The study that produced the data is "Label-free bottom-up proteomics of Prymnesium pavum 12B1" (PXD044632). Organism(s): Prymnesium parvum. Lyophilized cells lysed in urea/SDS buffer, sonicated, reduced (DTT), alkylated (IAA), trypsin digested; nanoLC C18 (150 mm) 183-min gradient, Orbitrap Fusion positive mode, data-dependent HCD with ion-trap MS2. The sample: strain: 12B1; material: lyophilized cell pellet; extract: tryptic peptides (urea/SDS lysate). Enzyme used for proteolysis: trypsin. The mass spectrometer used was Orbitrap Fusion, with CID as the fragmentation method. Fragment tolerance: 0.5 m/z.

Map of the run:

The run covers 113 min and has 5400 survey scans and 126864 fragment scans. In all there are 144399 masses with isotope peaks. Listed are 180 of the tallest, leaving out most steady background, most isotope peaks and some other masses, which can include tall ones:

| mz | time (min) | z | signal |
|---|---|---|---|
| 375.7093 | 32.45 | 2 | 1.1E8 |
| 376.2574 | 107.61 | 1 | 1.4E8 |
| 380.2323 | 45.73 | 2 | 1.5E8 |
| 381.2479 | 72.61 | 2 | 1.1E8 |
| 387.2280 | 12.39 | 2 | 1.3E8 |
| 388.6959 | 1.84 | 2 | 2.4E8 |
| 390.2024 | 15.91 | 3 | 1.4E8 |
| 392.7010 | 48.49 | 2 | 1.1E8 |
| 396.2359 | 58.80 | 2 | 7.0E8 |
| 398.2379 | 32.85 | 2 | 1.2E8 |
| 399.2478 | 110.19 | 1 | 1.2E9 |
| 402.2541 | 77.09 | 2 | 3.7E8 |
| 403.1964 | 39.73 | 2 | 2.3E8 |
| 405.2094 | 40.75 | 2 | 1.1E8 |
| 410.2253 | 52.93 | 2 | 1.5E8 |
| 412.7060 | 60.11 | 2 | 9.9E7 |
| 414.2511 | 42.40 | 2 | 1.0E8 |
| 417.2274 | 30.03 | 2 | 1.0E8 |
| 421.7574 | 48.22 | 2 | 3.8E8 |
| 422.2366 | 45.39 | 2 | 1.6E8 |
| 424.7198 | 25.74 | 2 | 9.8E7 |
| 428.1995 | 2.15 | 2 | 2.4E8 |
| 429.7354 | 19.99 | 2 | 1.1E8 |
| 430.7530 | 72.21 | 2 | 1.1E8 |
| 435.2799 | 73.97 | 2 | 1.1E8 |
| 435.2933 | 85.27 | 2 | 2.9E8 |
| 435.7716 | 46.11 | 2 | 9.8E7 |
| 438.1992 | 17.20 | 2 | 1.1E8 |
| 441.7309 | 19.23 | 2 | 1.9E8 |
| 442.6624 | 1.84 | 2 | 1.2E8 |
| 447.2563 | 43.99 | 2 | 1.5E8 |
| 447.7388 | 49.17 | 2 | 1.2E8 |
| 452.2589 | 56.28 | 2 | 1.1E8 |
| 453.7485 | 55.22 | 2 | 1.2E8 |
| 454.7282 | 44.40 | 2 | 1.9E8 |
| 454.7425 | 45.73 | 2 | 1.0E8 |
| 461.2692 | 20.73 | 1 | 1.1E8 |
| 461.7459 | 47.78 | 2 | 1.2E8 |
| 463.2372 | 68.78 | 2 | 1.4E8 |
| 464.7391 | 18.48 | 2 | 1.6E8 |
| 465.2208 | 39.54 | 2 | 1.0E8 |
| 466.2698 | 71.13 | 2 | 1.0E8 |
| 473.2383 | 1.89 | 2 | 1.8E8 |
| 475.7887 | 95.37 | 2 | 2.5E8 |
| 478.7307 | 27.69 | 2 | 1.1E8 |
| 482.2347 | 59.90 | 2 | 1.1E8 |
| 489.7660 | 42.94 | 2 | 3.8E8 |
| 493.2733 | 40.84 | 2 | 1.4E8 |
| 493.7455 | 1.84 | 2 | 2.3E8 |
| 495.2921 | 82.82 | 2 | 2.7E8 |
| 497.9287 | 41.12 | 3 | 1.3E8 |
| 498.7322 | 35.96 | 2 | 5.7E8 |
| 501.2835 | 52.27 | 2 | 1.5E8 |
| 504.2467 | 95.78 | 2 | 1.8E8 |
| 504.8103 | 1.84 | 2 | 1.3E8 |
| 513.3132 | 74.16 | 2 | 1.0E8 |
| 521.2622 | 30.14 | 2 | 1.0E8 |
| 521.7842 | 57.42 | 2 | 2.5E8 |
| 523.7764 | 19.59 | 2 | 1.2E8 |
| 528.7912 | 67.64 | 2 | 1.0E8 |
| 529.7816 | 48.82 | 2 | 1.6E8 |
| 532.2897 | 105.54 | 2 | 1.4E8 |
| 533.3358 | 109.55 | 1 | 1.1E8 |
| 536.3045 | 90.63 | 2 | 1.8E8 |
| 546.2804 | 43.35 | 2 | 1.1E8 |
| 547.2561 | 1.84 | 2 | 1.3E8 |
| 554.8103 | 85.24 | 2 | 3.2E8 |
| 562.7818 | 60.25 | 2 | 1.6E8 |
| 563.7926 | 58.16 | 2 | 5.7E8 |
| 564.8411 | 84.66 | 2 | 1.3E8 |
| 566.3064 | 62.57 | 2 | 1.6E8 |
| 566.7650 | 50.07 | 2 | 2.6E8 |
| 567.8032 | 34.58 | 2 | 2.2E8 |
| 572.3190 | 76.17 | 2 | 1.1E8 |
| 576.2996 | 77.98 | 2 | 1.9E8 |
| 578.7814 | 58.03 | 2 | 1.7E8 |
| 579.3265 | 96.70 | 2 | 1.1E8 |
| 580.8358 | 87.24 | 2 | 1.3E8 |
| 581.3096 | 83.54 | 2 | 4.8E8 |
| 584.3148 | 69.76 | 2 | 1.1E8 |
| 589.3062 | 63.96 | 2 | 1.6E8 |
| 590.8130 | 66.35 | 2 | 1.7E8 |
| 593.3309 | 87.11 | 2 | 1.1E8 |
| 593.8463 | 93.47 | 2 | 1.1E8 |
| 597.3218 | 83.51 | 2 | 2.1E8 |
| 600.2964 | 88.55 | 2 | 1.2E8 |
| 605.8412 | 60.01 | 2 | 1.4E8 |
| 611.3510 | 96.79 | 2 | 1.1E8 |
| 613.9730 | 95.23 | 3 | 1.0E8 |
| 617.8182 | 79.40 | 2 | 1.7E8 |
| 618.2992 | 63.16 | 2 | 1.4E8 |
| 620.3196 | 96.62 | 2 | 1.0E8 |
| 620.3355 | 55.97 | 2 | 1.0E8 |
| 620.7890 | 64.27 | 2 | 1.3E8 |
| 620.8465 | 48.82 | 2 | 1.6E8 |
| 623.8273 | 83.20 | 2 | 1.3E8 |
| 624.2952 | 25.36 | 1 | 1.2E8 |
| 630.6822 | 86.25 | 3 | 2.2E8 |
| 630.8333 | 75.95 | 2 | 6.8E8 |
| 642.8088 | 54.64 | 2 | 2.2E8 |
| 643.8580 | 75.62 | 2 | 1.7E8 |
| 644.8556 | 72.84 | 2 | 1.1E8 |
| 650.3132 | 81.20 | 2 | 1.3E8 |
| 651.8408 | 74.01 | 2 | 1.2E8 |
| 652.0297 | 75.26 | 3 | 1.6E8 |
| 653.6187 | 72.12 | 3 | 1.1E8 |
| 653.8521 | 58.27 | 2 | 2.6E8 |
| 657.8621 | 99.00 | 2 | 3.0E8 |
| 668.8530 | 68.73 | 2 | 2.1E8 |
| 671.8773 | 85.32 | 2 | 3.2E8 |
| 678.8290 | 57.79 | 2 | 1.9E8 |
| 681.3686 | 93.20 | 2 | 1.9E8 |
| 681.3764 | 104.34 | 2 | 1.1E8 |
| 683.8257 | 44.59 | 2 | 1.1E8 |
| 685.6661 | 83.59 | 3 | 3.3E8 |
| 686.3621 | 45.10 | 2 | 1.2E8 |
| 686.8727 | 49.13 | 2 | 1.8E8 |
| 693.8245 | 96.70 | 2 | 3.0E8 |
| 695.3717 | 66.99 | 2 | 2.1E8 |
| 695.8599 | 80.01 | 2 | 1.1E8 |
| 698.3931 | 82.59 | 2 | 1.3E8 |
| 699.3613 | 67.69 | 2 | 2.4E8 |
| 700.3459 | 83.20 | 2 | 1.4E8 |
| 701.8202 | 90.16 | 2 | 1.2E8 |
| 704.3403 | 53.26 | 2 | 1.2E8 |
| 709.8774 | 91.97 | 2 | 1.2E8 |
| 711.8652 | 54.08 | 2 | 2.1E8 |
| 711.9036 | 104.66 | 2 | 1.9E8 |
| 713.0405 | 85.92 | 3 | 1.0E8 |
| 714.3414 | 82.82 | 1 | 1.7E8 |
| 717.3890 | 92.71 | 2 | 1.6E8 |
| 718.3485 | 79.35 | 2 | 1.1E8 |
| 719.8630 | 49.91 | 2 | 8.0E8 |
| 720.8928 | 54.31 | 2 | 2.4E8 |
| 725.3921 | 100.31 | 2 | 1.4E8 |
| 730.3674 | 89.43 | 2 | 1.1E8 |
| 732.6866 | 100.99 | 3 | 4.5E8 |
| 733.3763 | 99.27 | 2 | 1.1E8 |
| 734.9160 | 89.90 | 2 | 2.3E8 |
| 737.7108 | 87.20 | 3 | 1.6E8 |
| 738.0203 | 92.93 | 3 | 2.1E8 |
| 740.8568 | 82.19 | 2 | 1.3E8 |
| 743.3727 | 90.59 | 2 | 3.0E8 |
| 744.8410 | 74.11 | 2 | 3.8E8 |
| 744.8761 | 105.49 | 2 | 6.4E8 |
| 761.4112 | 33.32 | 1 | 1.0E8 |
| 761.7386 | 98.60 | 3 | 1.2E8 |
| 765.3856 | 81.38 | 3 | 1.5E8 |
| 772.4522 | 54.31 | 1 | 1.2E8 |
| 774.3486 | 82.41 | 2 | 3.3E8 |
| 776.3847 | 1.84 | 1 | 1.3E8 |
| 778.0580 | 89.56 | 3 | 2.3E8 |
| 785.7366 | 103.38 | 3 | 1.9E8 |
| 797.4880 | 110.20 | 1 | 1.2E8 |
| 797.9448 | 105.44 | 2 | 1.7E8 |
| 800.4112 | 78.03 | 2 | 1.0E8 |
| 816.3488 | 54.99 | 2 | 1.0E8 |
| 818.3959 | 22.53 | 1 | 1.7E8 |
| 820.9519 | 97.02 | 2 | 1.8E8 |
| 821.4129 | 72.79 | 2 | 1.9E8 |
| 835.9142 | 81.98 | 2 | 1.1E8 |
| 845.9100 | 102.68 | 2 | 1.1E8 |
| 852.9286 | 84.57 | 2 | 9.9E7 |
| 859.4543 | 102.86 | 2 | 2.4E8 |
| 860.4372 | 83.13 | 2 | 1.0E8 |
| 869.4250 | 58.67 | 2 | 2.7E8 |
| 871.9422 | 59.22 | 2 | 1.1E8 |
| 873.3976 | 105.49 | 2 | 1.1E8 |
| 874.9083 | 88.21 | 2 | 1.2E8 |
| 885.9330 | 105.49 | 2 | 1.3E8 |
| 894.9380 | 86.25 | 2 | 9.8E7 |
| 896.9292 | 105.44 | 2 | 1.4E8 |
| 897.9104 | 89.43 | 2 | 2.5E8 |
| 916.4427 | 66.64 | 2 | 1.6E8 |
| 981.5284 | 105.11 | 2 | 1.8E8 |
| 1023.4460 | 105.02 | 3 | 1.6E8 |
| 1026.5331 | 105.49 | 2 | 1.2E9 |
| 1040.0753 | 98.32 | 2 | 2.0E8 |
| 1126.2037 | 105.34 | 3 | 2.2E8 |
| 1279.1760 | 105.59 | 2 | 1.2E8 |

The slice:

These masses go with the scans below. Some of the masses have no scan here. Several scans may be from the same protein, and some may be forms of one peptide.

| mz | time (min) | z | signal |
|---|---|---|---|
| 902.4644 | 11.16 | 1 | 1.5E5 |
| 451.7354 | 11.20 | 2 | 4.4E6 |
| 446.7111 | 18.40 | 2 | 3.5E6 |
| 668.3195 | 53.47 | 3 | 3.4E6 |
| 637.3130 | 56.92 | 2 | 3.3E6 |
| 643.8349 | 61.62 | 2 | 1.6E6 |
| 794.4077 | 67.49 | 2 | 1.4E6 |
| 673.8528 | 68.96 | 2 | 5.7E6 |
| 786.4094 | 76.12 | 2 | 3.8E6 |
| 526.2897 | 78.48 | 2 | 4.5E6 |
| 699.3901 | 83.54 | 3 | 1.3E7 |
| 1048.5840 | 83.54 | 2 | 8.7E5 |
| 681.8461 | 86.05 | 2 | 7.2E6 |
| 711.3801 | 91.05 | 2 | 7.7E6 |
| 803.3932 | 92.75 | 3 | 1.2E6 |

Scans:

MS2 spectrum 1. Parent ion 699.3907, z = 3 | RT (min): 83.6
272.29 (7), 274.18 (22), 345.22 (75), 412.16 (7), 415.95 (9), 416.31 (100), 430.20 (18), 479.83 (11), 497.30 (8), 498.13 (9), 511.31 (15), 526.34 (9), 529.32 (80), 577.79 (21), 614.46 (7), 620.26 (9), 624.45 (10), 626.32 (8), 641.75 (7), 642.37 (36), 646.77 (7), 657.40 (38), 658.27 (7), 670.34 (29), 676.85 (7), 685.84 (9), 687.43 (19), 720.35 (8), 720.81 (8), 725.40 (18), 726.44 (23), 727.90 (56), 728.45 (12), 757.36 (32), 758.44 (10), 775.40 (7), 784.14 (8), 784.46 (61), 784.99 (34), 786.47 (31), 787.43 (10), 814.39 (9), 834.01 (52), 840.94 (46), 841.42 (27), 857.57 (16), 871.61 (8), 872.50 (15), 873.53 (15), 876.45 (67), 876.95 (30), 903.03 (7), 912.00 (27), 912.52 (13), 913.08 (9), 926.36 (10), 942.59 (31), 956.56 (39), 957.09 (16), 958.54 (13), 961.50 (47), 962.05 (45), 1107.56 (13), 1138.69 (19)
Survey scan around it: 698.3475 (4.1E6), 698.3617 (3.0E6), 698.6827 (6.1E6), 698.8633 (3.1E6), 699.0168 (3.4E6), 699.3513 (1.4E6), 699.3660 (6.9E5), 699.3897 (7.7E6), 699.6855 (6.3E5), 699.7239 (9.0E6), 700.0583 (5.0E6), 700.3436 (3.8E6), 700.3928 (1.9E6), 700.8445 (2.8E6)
First choice: AISSAVLDGKPVTAEQLAAVR
Posterior probability: 99%
Ion assignments:
272.29 → b3
274.18 → y2
345.22 → y3
412.16 → b5-H2O
416.31 → y4
430.20 → b5
479.83 → y9++ or y14-H2O+++
529.32 → y5 or b6
577.79 → y11++
614.46 → a7
620.26 → b13++
624.45 → b7-H2O
641.75 → y12++
642.37 → b7
646.77 → b14-H2O++
657.40 → y6
658.27 → y6 isotope
670.34 → y13++
720.35 → b15++
727.90 → y14++
757.36 → b8
758.44 → b8 isotope
784.46 → y15++ or b16++
786.47 → y7
787.43 → y7 isotope
814.39 → b9
834.01 → y16++
840.94 → b17++
857.57 → y8
876.45 → b18++
903.03 → b19-H2O++
912.00 → b19++
942.59 → b10
956.56 → y19++
958.54 → y9
961.50 → b20++
1138.69 → b12

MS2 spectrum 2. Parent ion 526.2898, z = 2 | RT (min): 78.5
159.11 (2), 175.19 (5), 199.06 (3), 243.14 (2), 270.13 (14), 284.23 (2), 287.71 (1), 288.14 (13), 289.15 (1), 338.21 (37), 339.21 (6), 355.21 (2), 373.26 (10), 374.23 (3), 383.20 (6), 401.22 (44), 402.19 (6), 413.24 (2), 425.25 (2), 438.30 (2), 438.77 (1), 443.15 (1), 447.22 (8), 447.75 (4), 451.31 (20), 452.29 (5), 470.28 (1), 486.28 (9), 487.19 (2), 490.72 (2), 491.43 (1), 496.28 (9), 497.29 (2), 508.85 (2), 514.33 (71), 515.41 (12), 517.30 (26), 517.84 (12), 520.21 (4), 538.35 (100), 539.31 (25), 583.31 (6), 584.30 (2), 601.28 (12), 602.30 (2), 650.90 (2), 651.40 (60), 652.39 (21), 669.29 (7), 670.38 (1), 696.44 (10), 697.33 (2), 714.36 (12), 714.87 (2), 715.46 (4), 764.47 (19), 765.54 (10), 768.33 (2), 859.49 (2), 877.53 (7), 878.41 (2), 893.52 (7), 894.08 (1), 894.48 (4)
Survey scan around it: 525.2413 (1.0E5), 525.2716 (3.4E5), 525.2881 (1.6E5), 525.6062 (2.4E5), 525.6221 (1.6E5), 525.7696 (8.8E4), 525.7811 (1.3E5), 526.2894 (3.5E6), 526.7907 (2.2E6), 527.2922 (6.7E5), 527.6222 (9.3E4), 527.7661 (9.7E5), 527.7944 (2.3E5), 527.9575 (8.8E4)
First choice: ASEILSLYR
Posterior probability: 99%
Ion assignments:
159.11 → b2
175.19 → y1
270.13 → b3-H2O
288.14 → b3
338.21 → y2
373.26 → a4
383.20 → b4-H2O
401.22 → b4
402.19 → b4 isotope
447.22 → y7++
451.31 → y3
452.29 → y3 isotope
486.28 → a5
496.28 → b5-H2O
514.33 → b5
515.41 → b5 isotope
517.30 → p-H2O++
520.21 → y4-H2O
538.35 → y4
539.31 → y4 isotope
583.31 → b6-H2O
584.30 → b6-H2O isotope
601.28 → b6
602.30 → b6 isotope
651.40 → y5
652.39 → y5 isotope
696.44 → b7-H2O
697.33 → b7-H2O isotope
714.36 → b7
764.47 → y6
765.54 → y6 isotope
877.53 → b8
878.41 → b8 isotope
893.52 → y7

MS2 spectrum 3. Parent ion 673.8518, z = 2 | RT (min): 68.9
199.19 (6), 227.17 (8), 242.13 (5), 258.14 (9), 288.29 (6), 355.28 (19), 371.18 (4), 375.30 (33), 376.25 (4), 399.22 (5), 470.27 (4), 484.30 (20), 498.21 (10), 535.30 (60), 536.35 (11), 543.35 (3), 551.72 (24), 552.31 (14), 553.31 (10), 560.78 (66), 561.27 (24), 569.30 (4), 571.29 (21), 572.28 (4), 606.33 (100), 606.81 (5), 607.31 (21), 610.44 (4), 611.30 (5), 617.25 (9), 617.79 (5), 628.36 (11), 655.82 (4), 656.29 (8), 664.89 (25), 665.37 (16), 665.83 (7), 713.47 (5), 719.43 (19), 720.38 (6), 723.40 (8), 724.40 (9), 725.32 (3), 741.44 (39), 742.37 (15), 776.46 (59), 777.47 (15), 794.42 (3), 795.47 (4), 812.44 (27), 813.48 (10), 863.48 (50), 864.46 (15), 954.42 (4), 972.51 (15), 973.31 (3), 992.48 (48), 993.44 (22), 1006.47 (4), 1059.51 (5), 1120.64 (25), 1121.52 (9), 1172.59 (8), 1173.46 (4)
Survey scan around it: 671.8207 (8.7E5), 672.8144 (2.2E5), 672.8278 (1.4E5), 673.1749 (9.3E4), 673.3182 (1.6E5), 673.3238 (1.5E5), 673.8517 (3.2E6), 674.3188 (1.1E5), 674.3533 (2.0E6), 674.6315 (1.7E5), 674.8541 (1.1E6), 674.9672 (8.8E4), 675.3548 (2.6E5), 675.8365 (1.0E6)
First choice: ILQESGIAC[+57.0215]SLR
Posterior probability: 99%
Ion assignments:
199.19 → a2
227.17 → b2
288.29 → y2
355.28 → b3
375.30 → y3
376.25 → y3 isotope
484.30 → b4
535.30 → y4
536.35 → y4 isotope
543.35 → a5
560.78 → y10++
571.29 → b5
572.28 → b5 isotope
606.33 → y5
610.44 → b6-H2O
611.30 → b6-NH3
617.25 → y11++
628.36 → b6
664.89 → p-H2O++
713.47 → a7
719.43 → y6
720.38 → y6 isotope
723.40 → b7-H2O
724.40 → b7-NH3
725.32 → b7-NH3 isotope
741.44 → b7
742.37 → b7 isotope
776.46 → y7
777.47 → y7 isotope
794.42 → b8-H2O
795.47 → b8-NH3
812.44 → b8
813.48 → b8 isotope
863.48 → y8
864.46 → y8 isotope
954.42 → b9-H2O
972.51 → b9
973.31 → b9 isotope
992.48 → y9
993.44 → y9 isotope
1059.51 → b10
1120.64 → y10
1121.52 → y10 isotope
1172.59 → b11
1173.46 → b11 isotope

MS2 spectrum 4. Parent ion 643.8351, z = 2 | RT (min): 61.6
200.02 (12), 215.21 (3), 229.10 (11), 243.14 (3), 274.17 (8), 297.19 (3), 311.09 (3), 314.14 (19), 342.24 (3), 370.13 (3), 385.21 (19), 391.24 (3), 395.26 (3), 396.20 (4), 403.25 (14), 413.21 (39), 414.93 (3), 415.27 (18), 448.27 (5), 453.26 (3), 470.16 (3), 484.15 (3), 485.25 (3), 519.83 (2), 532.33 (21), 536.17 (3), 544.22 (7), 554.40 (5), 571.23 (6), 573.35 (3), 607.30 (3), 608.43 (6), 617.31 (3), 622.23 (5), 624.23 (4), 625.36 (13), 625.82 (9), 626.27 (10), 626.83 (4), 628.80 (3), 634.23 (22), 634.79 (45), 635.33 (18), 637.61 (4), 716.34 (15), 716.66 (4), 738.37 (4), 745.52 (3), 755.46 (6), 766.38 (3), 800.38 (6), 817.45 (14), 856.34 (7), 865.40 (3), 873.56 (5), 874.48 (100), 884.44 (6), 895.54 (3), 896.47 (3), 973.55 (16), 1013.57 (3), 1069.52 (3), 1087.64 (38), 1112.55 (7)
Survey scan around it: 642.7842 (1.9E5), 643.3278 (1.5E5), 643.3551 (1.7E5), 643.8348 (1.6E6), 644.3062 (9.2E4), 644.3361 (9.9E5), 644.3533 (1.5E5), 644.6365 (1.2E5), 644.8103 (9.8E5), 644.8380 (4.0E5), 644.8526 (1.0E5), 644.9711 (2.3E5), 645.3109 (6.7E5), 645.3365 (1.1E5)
First choice: AQNVGTALEEVR
Posterior probability: 99%
Ion assignments:
200.02 → b2
274.17 → y2
297.19 → b3-NH3
314.14 → b3
385.21 → a4 or y3-H2O
395.26 → b4-H2O
396.20 → b4-NH3
403.25 → y3
413.21 → b4
453.26 → b5-NH3
470.16 → b5
532.33 → y4
571.23 → b6
608.43 → y11++
624.23 → b7-H2O
625.36 → b7-NH3
634.79 → p-H2O++
716.34 → y6
738.37 → b8-NH3
755.46 → b8
800.38 → y7-NH3
817.45 → y7
874.48 → y8
884.44 → b9
973.55 → y9
1013.57 → b10
1069.52 → y10-H2O
1087.64 → y10
1112.55 → b11

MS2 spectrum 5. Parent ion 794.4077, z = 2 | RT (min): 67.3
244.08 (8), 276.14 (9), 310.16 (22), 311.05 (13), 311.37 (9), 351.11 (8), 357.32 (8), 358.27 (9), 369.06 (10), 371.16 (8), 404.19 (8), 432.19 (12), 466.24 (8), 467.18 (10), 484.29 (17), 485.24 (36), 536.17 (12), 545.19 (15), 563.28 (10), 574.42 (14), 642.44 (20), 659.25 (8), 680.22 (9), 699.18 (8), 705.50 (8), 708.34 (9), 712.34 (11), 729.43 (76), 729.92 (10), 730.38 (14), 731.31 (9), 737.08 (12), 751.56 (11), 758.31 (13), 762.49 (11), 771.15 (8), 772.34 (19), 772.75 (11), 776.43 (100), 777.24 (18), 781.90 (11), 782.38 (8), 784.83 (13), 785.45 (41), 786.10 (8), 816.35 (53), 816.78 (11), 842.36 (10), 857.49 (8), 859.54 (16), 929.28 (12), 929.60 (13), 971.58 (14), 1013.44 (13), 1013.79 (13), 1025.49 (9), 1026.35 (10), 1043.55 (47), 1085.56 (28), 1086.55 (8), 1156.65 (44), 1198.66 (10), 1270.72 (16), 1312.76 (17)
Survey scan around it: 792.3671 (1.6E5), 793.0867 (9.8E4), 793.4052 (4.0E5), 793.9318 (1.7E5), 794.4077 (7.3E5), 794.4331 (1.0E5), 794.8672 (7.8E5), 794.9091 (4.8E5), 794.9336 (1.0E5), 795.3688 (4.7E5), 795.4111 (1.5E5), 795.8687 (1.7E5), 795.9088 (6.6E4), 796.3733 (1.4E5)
First choice: M[+15.9949]QGVLNLSPSQVGNK
Posterior probability: 99%
Ion assignments:
244.08 → y2-NH3
276.14 → b2
404.19 → a4
432.19 → b4
545.19 → y5 or b5
642.44 → b6-NH3
659.25 → b6
729.43 → y7
772.34 → b7
785.45 → p-H2O++
816.35 → y8
842.36 → b8-NH3
859.54 → b8
929.60 → y9
1025.49 → b10-H2O or y10-H2O
1043.55 → y10
1156.65 → y11
1270.72 → b12
1312.76 → y13

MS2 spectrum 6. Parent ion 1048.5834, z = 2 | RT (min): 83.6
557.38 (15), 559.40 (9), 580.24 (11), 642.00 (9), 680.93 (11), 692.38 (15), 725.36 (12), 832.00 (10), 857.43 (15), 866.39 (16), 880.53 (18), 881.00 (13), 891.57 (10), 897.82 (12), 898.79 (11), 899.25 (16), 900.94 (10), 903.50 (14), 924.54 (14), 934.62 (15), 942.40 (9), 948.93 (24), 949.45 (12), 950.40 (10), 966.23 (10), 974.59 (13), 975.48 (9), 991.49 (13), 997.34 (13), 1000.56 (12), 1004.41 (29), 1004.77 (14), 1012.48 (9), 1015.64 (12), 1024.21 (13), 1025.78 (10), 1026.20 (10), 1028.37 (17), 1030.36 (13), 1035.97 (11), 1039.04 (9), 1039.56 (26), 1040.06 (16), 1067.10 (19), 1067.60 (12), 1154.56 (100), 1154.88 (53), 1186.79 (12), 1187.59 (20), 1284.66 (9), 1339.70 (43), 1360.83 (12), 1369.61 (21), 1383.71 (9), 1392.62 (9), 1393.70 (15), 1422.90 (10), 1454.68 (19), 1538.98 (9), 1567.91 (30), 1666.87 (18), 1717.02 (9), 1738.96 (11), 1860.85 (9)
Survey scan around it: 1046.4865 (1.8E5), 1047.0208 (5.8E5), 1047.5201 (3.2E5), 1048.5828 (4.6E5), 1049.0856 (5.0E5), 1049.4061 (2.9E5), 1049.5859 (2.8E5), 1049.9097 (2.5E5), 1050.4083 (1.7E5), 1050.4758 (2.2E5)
The same neutral mass as scan 1, at another charge and at about the same time. Shared peaks include scan 1's b10, y8 and y12++.
First choice: AISSAVLDGKPVTAEQLAAVR
Posterior probability: 90%
Ion assignments:
642.00 → y12++
857.43 → y8
924.54 → b10-H2O
942.40 → b10
1154.56 → y11
1339.70 → y13
1454.68 → y14
1567.91 → y15
1666.87 → y16

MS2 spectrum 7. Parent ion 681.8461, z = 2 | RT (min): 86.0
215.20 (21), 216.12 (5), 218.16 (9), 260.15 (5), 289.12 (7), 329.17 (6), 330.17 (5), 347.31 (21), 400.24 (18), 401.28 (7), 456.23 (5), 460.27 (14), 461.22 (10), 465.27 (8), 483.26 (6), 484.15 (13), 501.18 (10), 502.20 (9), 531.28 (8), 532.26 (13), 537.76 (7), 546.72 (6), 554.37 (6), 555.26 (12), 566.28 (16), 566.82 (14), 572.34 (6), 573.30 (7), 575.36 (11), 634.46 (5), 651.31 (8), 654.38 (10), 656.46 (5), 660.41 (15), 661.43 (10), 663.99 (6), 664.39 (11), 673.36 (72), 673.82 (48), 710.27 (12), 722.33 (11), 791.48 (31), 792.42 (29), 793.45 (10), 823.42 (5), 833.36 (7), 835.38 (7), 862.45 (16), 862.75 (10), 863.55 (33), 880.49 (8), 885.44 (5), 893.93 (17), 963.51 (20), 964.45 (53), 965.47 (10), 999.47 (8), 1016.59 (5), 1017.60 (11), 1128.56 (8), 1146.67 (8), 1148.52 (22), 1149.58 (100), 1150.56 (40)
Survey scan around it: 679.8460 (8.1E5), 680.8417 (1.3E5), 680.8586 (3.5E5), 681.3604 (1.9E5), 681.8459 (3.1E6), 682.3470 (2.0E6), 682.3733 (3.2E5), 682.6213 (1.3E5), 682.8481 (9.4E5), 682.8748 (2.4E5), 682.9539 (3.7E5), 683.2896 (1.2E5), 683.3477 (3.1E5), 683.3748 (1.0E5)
First choice: TLGQTAMEALEAK
Posterior probability: 99%
Ion assignments:
215.20 → b2
218.16 → y2
329.17 → y3-H2O
347.31 → y3
400.24 → b4
460.27 → y4
483.26 → b5-H2O
501.18 → b5
531.28 → y5
554.37 → b6-H2O
555.26 → b6-NH3
572.34 → b6
660.41 → y6
673.82 → p-NH3++
791.48 → y7
862.45 → y8
885.44 → b9-H2O
963.51 → y9
999.47 → b10-NH3
1016.59 → b10
1128.56 → b11-NH3
1148.52 → y11

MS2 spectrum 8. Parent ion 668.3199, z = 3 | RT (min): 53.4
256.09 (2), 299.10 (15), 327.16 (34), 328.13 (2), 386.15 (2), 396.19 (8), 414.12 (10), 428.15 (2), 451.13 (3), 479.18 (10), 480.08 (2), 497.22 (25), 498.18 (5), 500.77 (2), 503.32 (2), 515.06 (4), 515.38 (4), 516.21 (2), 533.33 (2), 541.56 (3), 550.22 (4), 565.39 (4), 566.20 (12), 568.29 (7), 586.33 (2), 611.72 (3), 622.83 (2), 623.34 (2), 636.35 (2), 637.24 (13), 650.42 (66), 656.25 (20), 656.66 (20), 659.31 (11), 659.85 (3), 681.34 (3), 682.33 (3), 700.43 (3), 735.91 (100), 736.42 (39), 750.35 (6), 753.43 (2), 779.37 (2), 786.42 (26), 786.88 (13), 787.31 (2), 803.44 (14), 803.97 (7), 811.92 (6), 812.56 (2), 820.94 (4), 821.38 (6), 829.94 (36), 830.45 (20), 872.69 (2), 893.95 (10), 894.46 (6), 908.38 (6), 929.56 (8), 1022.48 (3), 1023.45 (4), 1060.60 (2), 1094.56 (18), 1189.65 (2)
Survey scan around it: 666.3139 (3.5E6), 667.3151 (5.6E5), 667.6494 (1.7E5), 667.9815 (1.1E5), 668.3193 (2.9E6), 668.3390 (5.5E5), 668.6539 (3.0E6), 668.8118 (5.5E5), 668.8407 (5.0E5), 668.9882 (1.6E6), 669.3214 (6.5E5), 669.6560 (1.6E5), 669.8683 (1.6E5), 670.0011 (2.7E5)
First choice: ESGASTPEDEKGDLNINVK
Posterior probability: 99%
Ion assignments:
256.09 → b3-H2O
327.16 → b4-H2O
414.12 → b5-H2O
500.77 → y9++
533.33 → b6
565.39 → y10++
566.20 → b11++
622.83 → y11++
700.43 → y6
735.91 → y13++
786.42 → y14++
829.94 → y15++
893.95 → y17++

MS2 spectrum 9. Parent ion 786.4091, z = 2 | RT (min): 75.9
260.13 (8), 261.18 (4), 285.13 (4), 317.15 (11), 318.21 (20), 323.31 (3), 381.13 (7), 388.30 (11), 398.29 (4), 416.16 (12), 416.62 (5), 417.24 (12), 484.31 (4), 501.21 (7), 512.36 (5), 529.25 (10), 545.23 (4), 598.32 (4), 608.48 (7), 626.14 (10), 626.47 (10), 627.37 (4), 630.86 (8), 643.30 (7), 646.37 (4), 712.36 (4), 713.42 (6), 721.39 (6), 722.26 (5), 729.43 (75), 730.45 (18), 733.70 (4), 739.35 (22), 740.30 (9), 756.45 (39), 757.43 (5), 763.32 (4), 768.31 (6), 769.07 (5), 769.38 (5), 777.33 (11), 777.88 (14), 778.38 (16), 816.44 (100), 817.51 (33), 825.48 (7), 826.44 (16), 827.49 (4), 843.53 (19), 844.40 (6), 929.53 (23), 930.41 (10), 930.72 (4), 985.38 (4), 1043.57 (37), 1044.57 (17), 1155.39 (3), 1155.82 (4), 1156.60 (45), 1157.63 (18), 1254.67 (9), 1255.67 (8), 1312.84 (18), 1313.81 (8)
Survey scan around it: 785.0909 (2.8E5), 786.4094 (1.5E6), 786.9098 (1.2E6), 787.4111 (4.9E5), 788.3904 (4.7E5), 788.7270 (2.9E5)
Compared with scan 5, the neutral mass is about 16.00 Da lighter. Recurring here: that scan's y7, y8, y9, y10, y11 and y13. Shifted by that mass: that scan's b2 to 260.13, b4 to 416.16, b6 to 643.30, b7 to 756.45, b8 to 843.53.
First choice: MQGVLNLSPSQVGNK
Posterior probability: 99%
Ion assignments:
260.13 → b2
261.18 → y2
317.15 → b3
318.21 → y3
388.30 → a4
398.29 → b4-H2O
416.16 → b4
417.24 → y4
501.21 → a5
512.36 → b5-NH3
529.25 → b5
545.23 → y5
643.30 → b6
712.36 → y7-NH3
729.43 → y7
730.45 → y7 isotope
739.35 → b7-NH3
740.30 → b7-NH3 isotope
756.45 → b7
757.43 → b7 isotope
777.33 → p-H2O++
778.38 → p-NH3++
816.44 → y8
817.51 → y8 isotope
825.48 → b8-H2O
826.44 → b8-NH3
827.49 → b8-NH3 isotope
843.53 → b8
844.40 → b8 isotope
929.53 → y9
930.41 → y9 isotope
1043.57 → y10
1044.57 → y10 isotope
1156.60 → y11
1157.63 → y11 isotope
1254.67 → b12
1312.84 → y13
1313.81 → y13 isotope

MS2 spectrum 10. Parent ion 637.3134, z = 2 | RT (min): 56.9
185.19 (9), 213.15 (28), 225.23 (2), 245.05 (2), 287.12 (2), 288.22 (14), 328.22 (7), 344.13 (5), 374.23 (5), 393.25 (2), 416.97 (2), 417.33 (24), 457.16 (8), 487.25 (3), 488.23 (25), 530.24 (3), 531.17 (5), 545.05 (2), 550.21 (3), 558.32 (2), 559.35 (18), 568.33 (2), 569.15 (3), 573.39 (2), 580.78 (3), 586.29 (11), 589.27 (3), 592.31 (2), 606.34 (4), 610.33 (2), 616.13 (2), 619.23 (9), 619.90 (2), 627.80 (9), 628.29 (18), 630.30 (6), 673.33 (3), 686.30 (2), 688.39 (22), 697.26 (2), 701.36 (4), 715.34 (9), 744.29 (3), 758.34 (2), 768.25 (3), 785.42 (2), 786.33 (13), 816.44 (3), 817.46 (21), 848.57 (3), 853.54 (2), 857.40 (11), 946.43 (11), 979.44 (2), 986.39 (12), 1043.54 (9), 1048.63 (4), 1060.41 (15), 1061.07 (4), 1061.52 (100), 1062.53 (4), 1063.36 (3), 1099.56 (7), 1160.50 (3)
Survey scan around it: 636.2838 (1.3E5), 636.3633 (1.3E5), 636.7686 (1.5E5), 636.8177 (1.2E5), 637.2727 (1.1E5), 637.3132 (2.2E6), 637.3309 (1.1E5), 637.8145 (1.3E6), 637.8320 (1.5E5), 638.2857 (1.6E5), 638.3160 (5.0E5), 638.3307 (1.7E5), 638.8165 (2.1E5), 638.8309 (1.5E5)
First choice: IVDEEEAAELR
Posterior probability: 99%
Ion assignments:
185.19 → a2
213.15 → b2
288.22 → y2
328.22 → b3
417.33 → y3
457.16 → b4
488.23 → y4
558.32 → a5
559.35 → y5
568.33 → b5-H2O
580.78 → y10++
586.29 → b5
628.29 → p-H2O++
688.39 → y6
697.26 → b6-H2O
715.34 → b6
758.34 → a7
786.33 → b7
817.46 → y7
857.40 → b8
946.43 → y8
986.39 → b9
1043.54 → y9-H2O
1061.52 → y9
1062.53 → y9 isotope
1099.56 → b10
1160.50 → y10

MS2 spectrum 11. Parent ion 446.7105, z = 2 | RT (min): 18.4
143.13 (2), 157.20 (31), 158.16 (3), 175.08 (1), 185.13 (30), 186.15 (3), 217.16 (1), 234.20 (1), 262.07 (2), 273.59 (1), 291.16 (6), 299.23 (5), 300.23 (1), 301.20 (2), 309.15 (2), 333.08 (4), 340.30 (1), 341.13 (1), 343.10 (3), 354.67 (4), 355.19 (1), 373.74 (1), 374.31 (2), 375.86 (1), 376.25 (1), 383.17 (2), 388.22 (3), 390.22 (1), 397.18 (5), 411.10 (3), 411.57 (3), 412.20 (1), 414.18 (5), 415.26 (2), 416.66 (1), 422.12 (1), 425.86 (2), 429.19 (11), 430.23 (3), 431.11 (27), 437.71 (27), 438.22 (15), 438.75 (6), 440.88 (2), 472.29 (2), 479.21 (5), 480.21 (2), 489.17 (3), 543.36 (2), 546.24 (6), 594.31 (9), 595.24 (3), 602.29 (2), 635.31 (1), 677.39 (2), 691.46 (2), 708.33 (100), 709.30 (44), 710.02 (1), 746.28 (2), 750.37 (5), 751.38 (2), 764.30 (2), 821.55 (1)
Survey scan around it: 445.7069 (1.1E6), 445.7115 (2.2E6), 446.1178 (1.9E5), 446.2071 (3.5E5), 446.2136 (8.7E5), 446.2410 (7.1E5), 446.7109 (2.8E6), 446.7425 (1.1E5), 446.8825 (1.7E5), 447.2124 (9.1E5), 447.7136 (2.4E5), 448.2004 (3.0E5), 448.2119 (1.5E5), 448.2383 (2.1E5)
First choice: AINDGMGSK
Posterior probability: 99%
Ion assignments:
157.20 → a2
185.13 → b2
291.16 → y3
299.23 → b3
354.67 → y7++
397.18 → b4-NH3
414.18 → b4
437.71 → p-H2O++
479.21 → y5
480.21 → y5 isotope
594.31 → y6
595.24 → y6 isotope
602.29 → b6
708.33 → y7
709.30 → y7 isotope
746.28 → b8

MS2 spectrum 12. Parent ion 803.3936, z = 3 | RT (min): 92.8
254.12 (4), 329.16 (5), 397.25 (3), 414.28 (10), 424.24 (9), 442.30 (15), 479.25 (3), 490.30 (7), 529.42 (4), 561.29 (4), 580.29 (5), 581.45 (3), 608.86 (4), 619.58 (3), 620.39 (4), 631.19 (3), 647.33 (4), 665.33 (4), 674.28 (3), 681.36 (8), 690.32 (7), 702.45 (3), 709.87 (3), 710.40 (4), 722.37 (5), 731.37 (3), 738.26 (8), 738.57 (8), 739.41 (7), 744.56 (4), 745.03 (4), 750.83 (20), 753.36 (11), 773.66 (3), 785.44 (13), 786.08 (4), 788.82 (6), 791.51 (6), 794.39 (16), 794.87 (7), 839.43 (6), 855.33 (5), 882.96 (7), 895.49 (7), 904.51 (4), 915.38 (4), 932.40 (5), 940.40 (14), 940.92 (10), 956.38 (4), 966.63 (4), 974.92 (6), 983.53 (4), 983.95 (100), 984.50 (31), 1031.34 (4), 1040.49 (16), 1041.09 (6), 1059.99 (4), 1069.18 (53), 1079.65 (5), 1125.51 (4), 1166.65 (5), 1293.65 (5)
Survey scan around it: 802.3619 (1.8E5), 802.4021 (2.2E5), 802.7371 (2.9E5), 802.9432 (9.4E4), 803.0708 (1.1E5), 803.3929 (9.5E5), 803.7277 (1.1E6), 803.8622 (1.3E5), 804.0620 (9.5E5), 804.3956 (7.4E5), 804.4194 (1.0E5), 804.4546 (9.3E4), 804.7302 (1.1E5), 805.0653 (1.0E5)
First choice: ASLGISDSTASAMHLATLTTC[+57.0215]ATK
Posterior probability: 99%
Ion assignments:
329.16 → b4
414.28 → a5
424.24 → b5-H2O
442.30 → b5
479.25 → y4
529.42 → b6
580.29 → y5
608.86 → y11++
674.28 → y12++
681.36 → y6
709.87 → y13++
731.37 → b8
750.83 → y22+++
753.36 → y14++
794.39 → y7
839.43 → y16++
882.96 → y17++
895.49 → y8
940.40 → y18++
966.63 → y9
983.95 → y19++
1040.49 → y20++
1069.18 → y21++
1079.65 → y10
1125.51 → y22++

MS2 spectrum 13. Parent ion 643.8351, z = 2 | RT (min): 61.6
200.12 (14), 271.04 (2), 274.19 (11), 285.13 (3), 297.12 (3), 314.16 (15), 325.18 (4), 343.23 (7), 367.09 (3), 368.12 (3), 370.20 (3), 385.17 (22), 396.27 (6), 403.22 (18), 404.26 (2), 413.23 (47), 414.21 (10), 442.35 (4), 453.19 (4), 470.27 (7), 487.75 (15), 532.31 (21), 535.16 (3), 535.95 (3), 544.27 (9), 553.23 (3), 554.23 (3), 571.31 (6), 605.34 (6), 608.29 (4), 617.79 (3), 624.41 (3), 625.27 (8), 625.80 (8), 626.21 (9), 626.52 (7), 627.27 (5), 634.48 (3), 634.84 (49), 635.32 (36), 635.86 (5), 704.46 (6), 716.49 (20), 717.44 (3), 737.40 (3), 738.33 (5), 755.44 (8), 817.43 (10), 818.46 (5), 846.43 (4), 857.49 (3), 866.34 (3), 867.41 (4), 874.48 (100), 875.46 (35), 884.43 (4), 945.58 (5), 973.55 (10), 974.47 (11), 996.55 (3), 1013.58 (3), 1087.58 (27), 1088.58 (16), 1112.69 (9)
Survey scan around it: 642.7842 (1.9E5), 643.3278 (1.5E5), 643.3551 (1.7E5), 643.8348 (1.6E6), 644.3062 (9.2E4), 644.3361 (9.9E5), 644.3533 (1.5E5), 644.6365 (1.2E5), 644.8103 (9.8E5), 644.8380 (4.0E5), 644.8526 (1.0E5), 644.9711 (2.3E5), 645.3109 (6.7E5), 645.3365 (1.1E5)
Same precursor as scan 4 and at about the same time. The peaks in common include that scan's y3, y4, y6, y7, y8, y9, y10 and y11++.
First choice: AQNVGTALEEVR
Posterior probability: 99%
Ion assignments:
200.12 → b2
274.19 → y2
297.12 → b3-NH3
314.16 → b3
385.17 → a4 or y3-H2O
396.27 → b4-NH3
403.22 → y3
404.26 → y3 isotope
413.23 → b4
414.21 → b4 isotope
442.35 → a5
453.19 → b5-NH3
470.27 → b5
487.75 → y9++
532.31 → y4
544.27 → y10++
553.23 → b6-H2O
571.31 → b6
608.29 → y11++
624.41 → b7-H2O
625.27 → b7-NH3
634.84 → p-H2O++
716.49 → y6
717.44 → y6 isotope
737.40 → b8-H2O
738.33 → b8-NH3
755.44 → b8
817.43 → y7
818.46 → y7 isotope
857.49 → y8-NH3
867.41 → b9-NH3
874.48 → y8
875.46 → y8 isotope
884.43 → b9
973.55 → y9
996.55 → b10-NH3
1013.58 → b10
1087.58 → y10
1088.58 → y10 isotope
1112.69 → b11

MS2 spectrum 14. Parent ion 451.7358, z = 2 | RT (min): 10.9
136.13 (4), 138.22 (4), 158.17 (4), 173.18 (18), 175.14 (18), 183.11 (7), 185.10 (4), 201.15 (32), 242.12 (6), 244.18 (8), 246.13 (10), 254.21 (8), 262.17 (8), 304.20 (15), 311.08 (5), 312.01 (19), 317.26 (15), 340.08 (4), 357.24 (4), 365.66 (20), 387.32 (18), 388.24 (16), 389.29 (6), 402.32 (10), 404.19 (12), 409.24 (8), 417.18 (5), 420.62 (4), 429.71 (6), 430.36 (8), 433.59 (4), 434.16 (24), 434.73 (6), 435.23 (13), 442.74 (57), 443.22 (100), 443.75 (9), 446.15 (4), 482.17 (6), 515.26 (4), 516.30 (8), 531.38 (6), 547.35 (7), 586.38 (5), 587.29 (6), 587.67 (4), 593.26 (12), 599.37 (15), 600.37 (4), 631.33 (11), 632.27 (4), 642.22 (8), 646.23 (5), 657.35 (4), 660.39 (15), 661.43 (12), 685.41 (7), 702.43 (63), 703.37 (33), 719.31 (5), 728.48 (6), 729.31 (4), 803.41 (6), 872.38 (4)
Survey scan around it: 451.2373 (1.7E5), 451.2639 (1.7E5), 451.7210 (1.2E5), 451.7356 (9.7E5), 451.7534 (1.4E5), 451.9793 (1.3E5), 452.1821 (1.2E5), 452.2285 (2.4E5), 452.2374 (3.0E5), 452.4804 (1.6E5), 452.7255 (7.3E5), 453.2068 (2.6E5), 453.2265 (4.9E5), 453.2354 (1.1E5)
First choice: VTADQAAAR
Posterior probability: 99%
Ion assignments:
158.17 → y1-NH3
173.18 → a2
175.14 → y1
183.11 → b2-H2O
201.15 → b2
244.18 → a3
246.13 → y2
254.21 → b3-H2O
317.26 → y3
387.32 → b4
388.24 → y4
389.29 → y4 isotope
402.32 → y8++
443.22 → p-H2O++
515.26 → b5
516.30 → y5
586.38 → b6
631.33 → y6
632.27 → y6 isotope
657.35 → b7
685.41 → y7-NH3
702.43 → y7
703.37 → y7 isotope
728.48 → b8
803.41 → y8

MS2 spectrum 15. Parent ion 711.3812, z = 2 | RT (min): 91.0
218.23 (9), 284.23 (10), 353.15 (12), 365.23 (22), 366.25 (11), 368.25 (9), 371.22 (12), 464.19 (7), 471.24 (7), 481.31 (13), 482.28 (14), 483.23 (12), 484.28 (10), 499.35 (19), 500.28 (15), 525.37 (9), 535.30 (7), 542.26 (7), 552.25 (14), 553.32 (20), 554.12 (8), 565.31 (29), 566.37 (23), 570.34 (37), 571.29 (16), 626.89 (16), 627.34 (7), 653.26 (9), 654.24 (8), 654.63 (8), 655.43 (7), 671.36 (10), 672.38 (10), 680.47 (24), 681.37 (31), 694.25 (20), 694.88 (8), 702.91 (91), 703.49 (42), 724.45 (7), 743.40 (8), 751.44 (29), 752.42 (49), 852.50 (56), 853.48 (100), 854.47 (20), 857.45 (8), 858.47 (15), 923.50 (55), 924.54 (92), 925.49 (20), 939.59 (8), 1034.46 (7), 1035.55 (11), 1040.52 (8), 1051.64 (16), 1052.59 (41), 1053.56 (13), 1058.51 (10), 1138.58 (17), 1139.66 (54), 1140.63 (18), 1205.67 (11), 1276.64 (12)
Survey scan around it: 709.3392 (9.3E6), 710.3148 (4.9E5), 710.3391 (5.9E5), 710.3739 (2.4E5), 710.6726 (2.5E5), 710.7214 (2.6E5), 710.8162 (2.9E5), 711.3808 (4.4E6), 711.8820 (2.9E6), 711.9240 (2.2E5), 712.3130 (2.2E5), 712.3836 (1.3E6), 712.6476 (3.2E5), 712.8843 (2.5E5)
First choice: LGLSQATADSLFAK
Posterior probability: 99%
Ion assignments:
218.23 → y2
284.23 → b3
353.15 → b4-H2O
365.23 → y3
371.22 → b4
471.24 → a5
481.31 → b5-H2O
482.28 → b5-NH3
499.35 → b5
542.26 → a6
552.25 → b6-H2O
553.32 → b6-NH3
554.12 → b6-NH3 isotope
565.31 → y5
570.34 → b6
571.29 → b6 isotope
671.36 → b7
680.47 → y6
724.45 → b8-H2O
751.44 → y7
852.50 → y8
857.45 → b9
923.50 → y9
1034.46 → y10-NH3
1040.52 → b11-NH3
1051.64 → y10
1138.58 → y11

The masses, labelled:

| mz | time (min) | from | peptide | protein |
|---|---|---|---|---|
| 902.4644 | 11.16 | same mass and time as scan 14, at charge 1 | VTADQAAAR | Uncharacterized protein (A0AB34J558) |
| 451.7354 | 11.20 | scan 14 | VTADQAAAR | Uncharacterized protein (A0AB34J558) |
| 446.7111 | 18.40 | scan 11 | AINDGMGSK | Uncharacterized protein (A0AB34J558) |
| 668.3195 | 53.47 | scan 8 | ESGASTPEDEKGDLNINVK | Uncharacterized protein (A0AB34J558) |
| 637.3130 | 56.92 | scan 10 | IVDEEEAAELR | Uncharacterized protein (A0AB34J558) |
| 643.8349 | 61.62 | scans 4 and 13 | AQNVGTALEEVR | Uncharacterized protein (A0AB34J558) |
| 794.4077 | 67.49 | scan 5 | M[+15.9949]QGVLNLSPSQVGNK | Uncharacterized protein (A0AB34J558) |
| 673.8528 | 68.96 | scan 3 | ILQESGIAC[+57.0215]SLR | Uncharacterized protein (A0AB34J558) |
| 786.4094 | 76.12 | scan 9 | MQGVLNLSPSQVGNK | Uncharacterized protein (A0AB34J558) |
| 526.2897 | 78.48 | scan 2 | ASEILSLYR | Uncharacterized protein (A0AB34J558) |
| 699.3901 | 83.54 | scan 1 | AISSAVLDGKPVTAEQLAAVR | Uncharacterized protein (A0AB34J558) |
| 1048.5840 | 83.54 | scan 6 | AISSAVLDGKPVTAEQLAAVR | Uncharacterized protein (A0AB34J558) |
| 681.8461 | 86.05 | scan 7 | TLGQTAMEALEAK | Uncharacterized protein (A0AB34J558) |
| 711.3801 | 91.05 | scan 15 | LGLSQATADSLFAK | Uncharacterized protein (A0AB34J558) |
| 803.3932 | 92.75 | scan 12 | ASLGISDSTASAMHLATLTTC[+57.0215]ATK | Uncharacterized protein (A0AB34J558) |

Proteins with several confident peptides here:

- Scans 1, 2, 3, 4, 5, 6, 7, 8, 9, 10, 11, 12, 13, 14 and 15: 12 peptides of Uncharacterized protein (AB1Y20_003908, A0AB34J558). These scans cover residues 196-210, 292-336, 448-459, 500-508, 561-569, 609-619, 673-686, 694-715, 717-735 and 756-767 of its 1054 residues.